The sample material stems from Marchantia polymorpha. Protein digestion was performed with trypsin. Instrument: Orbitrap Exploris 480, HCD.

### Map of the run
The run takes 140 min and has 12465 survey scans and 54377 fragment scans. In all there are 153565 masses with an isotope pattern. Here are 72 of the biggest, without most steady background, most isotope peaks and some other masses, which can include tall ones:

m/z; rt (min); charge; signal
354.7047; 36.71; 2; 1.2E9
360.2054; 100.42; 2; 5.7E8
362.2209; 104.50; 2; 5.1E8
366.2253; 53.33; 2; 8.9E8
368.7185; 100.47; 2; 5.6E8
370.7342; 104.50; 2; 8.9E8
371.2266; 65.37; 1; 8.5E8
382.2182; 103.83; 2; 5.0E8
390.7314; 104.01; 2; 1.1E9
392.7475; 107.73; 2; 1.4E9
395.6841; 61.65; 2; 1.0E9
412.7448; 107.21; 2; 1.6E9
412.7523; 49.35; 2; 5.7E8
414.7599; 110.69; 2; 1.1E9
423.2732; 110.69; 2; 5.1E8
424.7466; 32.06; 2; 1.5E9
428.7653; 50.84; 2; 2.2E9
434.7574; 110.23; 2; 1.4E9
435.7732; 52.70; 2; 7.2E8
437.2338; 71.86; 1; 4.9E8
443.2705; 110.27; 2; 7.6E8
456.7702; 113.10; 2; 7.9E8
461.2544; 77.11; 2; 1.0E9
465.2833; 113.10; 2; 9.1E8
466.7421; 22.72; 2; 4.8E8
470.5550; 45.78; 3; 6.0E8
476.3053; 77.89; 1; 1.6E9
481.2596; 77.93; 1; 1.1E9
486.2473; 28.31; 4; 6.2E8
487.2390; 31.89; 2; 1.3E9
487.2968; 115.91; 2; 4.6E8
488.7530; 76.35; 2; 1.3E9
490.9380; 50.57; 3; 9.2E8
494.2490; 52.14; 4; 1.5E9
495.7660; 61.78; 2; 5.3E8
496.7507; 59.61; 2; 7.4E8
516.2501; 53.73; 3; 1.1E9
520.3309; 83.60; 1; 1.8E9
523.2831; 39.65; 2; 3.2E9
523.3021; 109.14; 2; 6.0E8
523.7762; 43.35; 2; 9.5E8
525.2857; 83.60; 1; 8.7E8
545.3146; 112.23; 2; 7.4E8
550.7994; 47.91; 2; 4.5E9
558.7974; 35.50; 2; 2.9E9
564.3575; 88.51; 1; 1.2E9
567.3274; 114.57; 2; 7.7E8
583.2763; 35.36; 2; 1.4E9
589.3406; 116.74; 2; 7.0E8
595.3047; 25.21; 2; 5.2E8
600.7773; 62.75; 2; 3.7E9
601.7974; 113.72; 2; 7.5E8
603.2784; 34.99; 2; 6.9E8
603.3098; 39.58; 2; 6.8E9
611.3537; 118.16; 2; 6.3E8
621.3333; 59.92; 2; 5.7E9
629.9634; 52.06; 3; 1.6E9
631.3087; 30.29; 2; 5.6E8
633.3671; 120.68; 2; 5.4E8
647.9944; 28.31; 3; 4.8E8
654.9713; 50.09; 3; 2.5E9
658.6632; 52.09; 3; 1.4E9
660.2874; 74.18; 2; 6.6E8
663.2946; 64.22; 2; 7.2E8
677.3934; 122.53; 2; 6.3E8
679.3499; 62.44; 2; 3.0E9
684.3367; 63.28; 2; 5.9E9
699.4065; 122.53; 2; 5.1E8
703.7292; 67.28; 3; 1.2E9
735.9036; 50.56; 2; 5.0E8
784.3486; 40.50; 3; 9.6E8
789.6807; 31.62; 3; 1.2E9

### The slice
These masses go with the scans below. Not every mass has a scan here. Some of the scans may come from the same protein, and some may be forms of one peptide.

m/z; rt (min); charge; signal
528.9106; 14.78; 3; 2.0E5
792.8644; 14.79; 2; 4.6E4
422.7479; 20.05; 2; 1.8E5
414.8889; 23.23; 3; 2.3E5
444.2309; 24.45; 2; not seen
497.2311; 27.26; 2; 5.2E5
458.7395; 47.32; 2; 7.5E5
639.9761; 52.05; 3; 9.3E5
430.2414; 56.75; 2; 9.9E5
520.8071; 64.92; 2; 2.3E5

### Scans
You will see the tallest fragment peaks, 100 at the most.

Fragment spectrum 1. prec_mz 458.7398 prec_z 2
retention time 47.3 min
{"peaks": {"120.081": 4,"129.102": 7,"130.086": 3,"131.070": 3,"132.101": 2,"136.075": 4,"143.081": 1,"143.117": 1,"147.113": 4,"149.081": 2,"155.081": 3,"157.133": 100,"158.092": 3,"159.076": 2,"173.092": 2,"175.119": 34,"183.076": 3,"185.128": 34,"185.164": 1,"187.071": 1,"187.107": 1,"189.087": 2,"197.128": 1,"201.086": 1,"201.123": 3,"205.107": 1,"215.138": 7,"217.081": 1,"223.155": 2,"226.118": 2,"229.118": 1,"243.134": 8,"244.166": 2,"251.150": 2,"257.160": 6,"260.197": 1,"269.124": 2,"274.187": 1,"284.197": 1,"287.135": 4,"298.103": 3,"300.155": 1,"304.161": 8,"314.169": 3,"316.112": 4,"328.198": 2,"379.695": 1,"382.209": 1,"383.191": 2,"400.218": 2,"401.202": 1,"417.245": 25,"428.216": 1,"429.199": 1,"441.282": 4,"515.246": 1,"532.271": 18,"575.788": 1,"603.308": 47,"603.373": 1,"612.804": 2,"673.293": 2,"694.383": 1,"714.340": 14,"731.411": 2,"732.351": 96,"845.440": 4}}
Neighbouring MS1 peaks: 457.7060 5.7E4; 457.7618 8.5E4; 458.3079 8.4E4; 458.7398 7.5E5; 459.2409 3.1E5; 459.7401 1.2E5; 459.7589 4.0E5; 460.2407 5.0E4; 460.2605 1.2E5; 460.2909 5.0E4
Explained peaks: 175.119 (y1 +R); 304.161 (y2 +E); 417.245 (y3 +L); 532.271 (y4 +D); 603.308 (y5 +A); 732.351 (y6 +E); 845.440 (y7 +L); 185.128 (b2 +AL); 314.169 (b3 +E); 158.092 (y1-NH3); 287.135 (y2-NH3); 400.218 (y3-NH3); 515.246 (y4-NH3); 714.340 (y6-H2O); 157.133 (a2); 159.076 (internal AD-CO); 173.092 (internal EA-CO); 183.076 (internal EA-H2O); 187.071 (internal AD); 201.086 (internal EA); 201.123 (internal DL-CO); 215.138 (internal LE-CO); 229.118 (internal DL); 243.134 (internal LE); 298.103 (internal EAD-H2O); 300.155 (internal ADL); 316.112 (internal EAD); 429.199 (internal LEAD)
Proposed sequence: ALEADLER [almost certain]
Protein: Protein CASP (AXG93_2278s1520, A0A176WI88)

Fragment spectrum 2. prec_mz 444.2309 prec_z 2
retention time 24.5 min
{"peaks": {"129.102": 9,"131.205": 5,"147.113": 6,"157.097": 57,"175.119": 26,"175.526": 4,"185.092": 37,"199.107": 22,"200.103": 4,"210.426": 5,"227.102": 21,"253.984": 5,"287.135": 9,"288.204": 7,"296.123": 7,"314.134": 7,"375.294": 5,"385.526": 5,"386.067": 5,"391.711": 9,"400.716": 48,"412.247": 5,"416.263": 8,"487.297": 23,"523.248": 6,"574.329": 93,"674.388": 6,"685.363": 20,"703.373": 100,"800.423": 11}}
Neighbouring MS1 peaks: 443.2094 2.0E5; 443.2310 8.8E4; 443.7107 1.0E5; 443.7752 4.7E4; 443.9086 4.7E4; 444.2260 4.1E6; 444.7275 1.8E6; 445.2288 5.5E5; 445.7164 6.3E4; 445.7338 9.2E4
Explained peaks: 175.119 (y1 +R); 288.204 (y2 +L); 416.263 (y3 +Q); 487.297 (y4 +A); 574.329 (y5 +S); 703.373 (y6 +E); 800.423 (y7 +P); 400.716 (y7²⁺); 185.092 (b2 +SP); 314.134 (b3 +E); 685.363 (y6-H2O); 391.711 (y7-H2O²⁺); 296.123 (b3-H2O); 157.097 (a2); 199.107 (internal PE-CO); 200.103 (internal AQ); 227.102 (internal PE); 287.135 (internal SAQ)
Proposed sequence: SPESAQLR [almost certain]
Protein: Uncharacterized protein (AXG93_2818s1330, A0A176VZ20)

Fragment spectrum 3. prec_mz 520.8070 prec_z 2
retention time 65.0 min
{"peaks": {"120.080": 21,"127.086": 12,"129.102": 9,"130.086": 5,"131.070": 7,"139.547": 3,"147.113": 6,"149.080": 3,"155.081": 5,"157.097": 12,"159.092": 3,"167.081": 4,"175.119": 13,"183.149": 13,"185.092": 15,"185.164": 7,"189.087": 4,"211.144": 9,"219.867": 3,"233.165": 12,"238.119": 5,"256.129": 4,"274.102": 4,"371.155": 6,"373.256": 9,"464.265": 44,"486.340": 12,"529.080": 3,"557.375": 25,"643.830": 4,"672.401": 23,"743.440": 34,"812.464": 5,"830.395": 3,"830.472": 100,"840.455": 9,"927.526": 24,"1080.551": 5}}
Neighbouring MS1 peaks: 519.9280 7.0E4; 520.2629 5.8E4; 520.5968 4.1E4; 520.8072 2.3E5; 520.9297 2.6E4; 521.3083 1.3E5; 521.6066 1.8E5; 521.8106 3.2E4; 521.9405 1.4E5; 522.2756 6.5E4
Explained peaks: 175.119 (y1 +R); 373.256 (y3 +VV); 486.340 (y4 +I); 557.375 (y5 +A); 672.401 (y6 +D); 743.440 (y7 +A); 830.472 (y8 +S); 927.526 (y9 +P); 464.265 (y9²⁺); 211.144 (b2 +LP); 812.464 (y8-H2O); 183.149 (a2); 157.097 (internal PS-CO); 167.081 (internal PS-H2O); 185.092 (internal PS); 238.119 (internal PSA-H2O); 256.129 (internal PSA); 274.102 (internal SAD); 371.155 (internal PSAD)
Proposed sequence: LPSADAIVVR [almost certain]
Protein: Saccharopine dehydrogenase NADP binding domain-containing protein (AXG93_3911s1550, A0A176W4K9)

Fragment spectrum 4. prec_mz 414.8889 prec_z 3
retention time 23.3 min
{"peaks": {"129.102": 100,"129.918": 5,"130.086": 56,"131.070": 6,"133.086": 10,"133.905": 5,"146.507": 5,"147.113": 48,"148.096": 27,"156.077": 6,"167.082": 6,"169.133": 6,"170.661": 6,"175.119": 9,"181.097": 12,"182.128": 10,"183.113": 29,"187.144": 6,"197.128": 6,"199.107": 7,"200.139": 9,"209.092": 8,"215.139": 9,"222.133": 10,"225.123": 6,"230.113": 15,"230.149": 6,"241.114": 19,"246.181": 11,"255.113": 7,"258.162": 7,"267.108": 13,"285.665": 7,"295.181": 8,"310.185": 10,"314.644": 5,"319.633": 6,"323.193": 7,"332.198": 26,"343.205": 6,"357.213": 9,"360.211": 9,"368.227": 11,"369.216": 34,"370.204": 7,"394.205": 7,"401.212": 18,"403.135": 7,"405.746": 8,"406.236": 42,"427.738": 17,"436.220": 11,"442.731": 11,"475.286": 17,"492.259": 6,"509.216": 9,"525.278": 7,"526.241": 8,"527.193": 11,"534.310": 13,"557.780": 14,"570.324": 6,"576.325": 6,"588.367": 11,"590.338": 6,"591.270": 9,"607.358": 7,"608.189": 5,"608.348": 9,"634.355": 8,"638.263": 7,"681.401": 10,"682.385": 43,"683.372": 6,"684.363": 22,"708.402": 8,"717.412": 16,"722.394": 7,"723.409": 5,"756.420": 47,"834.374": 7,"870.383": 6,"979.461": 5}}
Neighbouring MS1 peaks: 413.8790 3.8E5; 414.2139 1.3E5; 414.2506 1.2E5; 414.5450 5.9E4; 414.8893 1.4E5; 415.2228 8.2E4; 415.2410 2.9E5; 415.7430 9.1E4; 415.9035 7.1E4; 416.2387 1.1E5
Explained peaks: 147.113 (y1 +K); 246.181 (y2 +V); 475.286 (y4 +TQ); 588.367 (y5 +L); 717.412 (y6 +E); 427.738 (y7²⁺ +H); 492.259 (y8²⁺ +E); 557.780 (y9²⁺ +M); 526.241 (b4); 129.102 (y1-H2O); 130.086 (y1-NH3); 357.213 (y3-NH3); 509.216 (b4-NH3); 255.113 (b4-NH3²⁺); 638.263 (b5-NH3); 319.633 (b5-NH3²⁺); 979.461 (b8-H2O); 527.193 (internal MEHE)
Proposed sequence: KMEHELTQVK [almost certain]
Protein: Protein CASP (AXG93_2278s1520, A0A176WI88)

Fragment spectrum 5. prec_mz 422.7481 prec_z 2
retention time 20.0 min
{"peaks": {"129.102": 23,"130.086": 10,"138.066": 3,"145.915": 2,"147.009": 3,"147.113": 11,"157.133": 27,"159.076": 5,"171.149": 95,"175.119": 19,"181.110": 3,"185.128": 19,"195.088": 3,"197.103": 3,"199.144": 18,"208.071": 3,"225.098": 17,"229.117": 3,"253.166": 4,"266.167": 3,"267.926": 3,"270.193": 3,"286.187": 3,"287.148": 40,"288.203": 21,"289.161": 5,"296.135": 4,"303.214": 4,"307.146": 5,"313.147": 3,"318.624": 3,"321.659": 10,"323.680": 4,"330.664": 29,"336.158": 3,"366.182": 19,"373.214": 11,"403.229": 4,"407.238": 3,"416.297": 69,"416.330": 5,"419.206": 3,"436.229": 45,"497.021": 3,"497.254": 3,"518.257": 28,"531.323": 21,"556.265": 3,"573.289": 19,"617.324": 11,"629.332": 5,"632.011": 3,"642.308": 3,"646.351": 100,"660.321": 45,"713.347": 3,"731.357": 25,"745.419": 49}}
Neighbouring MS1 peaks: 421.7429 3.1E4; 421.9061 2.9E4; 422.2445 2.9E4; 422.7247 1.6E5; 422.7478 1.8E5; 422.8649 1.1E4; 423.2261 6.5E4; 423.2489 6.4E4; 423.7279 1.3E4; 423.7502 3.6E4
Explained peaks: 147.113 (y1 +K); 303.214 (y2 +R); 416.297 (y3 +L); 531.323 (y4 +D); 266.167 (y4²⁺); 646.351 (y5 +D); 323.680 (y5²⁺); 745.419 (y6 +V); 373.214 (y6²⁺); 199.144 (b2 +VV); 129.102 (y1-H2O); 130.086 (y1-NH3); 286.187 (y2-NH3); 171.149 (a2); 229.117 (internal DL); 270.193 (internal LR)
Proposed sequence: VVDDLRK [highly likely]
Protein: Protein CASP (AXG93_2278s1520, A0A176WI88)

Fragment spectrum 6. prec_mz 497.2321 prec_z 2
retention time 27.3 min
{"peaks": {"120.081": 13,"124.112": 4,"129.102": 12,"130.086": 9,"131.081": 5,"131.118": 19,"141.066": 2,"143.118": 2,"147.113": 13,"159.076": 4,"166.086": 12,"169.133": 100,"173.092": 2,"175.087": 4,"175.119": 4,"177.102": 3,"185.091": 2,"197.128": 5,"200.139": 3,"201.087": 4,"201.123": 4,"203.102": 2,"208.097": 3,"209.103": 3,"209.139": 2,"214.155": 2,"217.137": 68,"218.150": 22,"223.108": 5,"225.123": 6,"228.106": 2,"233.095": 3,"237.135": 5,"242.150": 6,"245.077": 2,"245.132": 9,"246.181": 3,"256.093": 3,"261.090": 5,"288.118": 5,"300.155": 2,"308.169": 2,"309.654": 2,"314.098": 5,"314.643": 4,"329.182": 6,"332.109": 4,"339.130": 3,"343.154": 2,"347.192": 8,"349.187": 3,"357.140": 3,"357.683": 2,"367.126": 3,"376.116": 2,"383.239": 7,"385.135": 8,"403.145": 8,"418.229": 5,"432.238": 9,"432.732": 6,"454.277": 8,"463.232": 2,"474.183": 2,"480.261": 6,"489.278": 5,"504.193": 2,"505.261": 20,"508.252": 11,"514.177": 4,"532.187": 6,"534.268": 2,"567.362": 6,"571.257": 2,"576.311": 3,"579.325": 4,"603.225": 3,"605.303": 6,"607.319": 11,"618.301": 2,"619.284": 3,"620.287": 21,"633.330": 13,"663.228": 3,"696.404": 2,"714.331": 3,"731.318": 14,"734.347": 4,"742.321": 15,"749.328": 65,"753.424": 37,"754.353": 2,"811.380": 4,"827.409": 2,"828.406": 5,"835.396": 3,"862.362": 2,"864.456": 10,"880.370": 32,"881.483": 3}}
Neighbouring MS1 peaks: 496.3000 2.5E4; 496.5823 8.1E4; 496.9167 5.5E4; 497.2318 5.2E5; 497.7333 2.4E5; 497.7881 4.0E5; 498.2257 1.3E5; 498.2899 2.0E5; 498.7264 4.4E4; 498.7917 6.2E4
Explained peaks: 147.113 (y1 +K); 218.150 (y2 +A); 347.192 (y3 +E); 418.229 (y4 +A); 505.261 (y5 +S); 620.287 (y6 +D); 749.328 (y7 +E); 880.370 (y8 +M); 245.132 (b2 +LM); 129.102 (y1-H2O); 130.086 (y1-NH3); 200.139 (y2-H2O); 201.123 (y2-NH3); 329.182 (y3-H2O); 731.318 (y7-H2O); 862.362 (y8-H2O); 217.137 (a2); 288.118 (internal SAE); 314.098 (internal EDS-H2O); 332.109 (internal EDS); 376.116 (internal MED); 403.145 (internal EDSA)
Proposed sequence: LMEDSAEAK [almost certain]
Protein: Uncharacterized protein (AXG93_2175s1180, A0A176W800)
Another precursor seems to contribute: LQGEIAHVK, charge 2, m/z 497.79; its peaks: 242.150 (b2); 246.181 (y2); 383.239 (y3); 454.277 (y4); 567.362 (y5); 696.404 (y6); 753.424 (y7); 881.483 (y8)

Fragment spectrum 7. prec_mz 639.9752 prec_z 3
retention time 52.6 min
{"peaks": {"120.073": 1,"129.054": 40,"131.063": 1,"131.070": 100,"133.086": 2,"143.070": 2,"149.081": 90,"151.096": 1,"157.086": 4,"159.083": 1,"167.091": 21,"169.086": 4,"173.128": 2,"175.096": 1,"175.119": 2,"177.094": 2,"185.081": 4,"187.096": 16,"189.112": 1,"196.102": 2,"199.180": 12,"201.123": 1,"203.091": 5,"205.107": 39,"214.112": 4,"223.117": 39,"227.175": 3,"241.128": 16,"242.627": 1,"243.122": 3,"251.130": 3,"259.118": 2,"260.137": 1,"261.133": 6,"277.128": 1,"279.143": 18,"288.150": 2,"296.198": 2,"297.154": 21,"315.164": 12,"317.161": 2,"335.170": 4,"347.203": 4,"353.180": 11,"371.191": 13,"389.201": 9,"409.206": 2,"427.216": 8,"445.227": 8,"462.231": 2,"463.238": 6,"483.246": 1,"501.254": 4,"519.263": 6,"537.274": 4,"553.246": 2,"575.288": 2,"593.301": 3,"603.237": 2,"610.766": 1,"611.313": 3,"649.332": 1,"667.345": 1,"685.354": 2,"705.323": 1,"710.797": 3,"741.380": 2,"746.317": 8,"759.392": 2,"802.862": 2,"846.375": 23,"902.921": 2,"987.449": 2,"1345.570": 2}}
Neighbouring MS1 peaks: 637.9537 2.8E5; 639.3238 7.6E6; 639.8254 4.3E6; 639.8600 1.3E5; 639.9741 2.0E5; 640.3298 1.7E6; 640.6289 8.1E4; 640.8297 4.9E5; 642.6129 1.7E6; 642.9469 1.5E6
Explained peaks: 175.119 (y1 +R); 347.203 (y3 +TA); 462.231 (y4 +D); 705.323 (y6 +QD); 553.246 (y9²⁺ +RED); 610.766 (y10²⁺ +D); 710.797 (y12²⁺ +AE); 746.317 (y13²⁺ +A); 802.862 (y14²⁺ +I); 846.375 (y15²⁺ +S); 902.921 (y16²⁺ +I); 227.175 (b2 +LI); 296.198 (b3-H2O); 199.180 (a2)
Proposed sequence: LISIAAEDREDQDDTAR [highly likely]
Protein: PWWP domain-containing protein (AXG93_3309s1480, A0A176W5S8)

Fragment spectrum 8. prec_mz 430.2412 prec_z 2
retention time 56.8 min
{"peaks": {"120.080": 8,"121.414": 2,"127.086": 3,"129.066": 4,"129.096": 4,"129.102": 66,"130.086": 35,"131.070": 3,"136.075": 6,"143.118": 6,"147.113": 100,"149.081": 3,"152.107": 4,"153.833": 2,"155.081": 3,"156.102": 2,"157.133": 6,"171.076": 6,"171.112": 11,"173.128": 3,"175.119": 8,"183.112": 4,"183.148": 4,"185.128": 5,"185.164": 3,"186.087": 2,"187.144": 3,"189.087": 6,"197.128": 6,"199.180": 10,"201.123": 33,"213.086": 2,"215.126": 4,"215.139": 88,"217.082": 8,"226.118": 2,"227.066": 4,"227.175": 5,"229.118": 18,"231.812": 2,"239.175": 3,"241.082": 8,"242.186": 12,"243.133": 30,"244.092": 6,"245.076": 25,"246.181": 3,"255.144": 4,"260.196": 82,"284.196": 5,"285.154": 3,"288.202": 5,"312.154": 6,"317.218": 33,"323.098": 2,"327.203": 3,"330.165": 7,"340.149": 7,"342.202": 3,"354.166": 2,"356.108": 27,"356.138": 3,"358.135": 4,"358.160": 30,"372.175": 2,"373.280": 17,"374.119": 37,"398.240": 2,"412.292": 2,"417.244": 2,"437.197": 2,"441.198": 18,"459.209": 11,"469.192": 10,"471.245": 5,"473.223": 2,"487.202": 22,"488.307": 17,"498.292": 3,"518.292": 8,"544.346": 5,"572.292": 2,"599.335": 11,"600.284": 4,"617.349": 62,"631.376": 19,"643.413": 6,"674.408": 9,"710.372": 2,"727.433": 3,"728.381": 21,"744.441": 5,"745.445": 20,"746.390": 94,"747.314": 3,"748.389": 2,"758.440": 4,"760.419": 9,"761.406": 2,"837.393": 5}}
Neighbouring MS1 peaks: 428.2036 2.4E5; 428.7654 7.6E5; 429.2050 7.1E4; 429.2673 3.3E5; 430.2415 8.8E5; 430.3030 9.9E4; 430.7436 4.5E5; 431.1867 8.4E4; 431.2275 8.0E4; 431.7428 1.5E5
Explained peaks: 147.113 (y1 +K); 260.196 (y2 +L); 373.280 (y3 +I); 488.307 (y4 +D); 617.349 (y5 +E); 746.390 (y6 +E); 243.133 (b2 +LE); 372.175 (b3 +E); 487.202 (b4 +D); 600.284 (b5 +I); 129.102 (y1-H2O); 130.086 (y1-NH3); 242.186 (y2-H2O); 599.335 (y5-H2O); 728.381 (y6-H2O); 354.166 (b3-H2O); 469.192 (b4-H2O); 215.139 (a2); 459.209 (a4); 572.292 (a5); 199.180 (internal IL-CO); 201.123 (internal DI-CO); 217.082 (internal ED-CO); 227.066 (internal ED-H2O); 227.175 (internal IL); 229.118 (internal DI); 245.076 (internal ED); 340.149 (internal EDI-H2O); 342.202 (internal DIL); 356.108 (internal EED-H2O); 358.160 (internal EDI); 374.119 (internal EED); 471.245 (internal EDIL)
Proposed sequence: LEEDILK [highly likely]
Protein: Protein CASP (AXG93_2278s1520, A0A176WI88)

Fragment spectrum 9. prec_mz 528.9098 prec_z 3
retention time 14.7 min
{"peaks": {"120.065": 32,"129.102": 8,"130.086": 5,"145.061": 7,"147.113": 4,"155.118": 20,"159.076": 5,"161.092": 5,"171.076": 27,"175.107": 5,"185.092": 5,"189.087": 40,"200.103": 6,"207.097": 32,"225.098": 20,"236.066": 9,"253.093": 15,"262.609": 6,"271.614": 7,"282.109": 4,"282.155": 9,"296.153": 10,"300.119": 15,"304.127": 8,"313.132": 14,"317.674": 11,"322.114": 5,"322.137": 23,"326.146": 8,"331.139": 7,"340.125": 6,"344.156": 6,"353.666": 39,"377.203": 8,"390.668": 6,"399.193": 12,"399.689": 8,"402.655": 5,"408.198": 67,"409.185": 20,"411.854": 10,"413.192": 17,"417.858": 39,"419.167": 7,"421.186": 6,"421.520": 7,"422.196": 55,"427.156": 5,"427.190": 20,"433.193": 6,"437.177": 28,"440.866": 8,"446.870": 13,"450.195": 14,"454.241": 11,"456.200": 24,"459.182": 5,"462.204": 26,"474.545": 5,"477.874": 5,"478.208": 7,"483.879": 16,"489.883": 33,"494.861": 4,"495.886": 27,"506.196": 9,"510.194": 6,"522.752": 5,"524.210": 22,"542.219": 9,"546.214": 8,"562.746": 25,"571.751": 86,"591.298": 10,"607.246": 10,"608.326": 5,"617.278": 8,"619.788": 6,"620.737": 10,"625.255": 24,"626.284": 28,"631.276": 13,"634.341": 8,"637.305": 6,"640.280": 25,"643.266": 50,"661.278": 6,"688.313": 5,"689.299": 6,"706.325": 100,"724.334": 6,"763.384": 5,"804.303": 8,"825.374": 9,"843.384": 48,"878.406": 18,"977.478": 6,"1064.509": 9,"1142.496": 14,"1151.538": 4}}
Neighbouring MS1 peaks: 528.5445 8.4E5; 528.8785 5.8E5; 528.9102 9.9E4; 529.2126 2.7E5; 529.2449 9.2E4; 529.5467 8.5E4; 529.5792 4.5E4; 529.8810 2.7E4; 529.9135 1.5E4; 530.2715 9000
Explained peaks: 147.113 (y1 +K); 377.203 (y3 +TE); 634.341 (y5 +EK); 317.674 (y5²⁺); 763.384 (y6 +E); 878.406 (y7 +D); 977.478 (y8 +V); 1064.509 (y9 +S); 1151.538 (y10 +S); 619.788 (y11²⁺ +S); 145.061 (b2 +SG); 129.102 (y1-H2O); 130.086 (y1-NH3)
Proposed sequence: SGTTSSSVDEEKTEK [highly likely]
Protein: PWWP domain-containing protein (AXG93_3309s1480, A0A176W5S8)

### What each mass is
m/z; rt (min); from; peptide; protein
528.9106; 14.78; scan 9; SGTTSSSVDEEKTEK; PWWP domain-containing protein (A0A176W5S8)
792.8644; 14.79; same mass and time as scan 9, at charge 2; SGTTSSSVDEEKTEK; PWWP domain-containing protein (A0A176W5S8)
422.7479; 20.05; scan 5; VVDDLRK; Protein CASP (A0A176WI88)
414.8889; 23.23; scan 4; KMEHELTQVK; Protein CASP (A0A176WI88)
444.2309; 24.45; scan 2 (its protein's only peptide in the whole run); SPESAQLR; Uncharacterized protein (A0A176VZ20) (rests on one peptide)
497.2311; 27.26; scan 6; LMEDSAEAK; Uncharacterized protein (A0A176W800)
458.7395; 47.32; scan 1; ALEADLER; Protein CASP (A0A176WI88)
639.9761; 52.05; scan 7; LISIAAEDREDQDDTAR; PWWP domain-containing protein (A0A176W5S8)
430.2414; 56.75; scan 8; LEEDILK; Protein CASP (A0A176WI88)
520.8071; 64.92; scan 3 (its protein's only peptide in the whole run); LPSADAIVVR; Saccharopine dehydrogenase NADP binding domain-containing protein (A0A176W4K9) (rests on one peptide)

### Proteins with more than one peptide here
- Scans 1, 4, 5 and 8: 4 peptides of Protein CASP (AXG93_2278s1520, A0A176WI88). These scans cover residues 379-385, 425-434, 468-474 and 550-557 of its 706 residues.
- Scans 7 and 9: 2 peptides of PWWP domain-containing protein (AXG93_3309s1480, A0A176W5S8). These scans cover residues 400-431 of its 918 residues.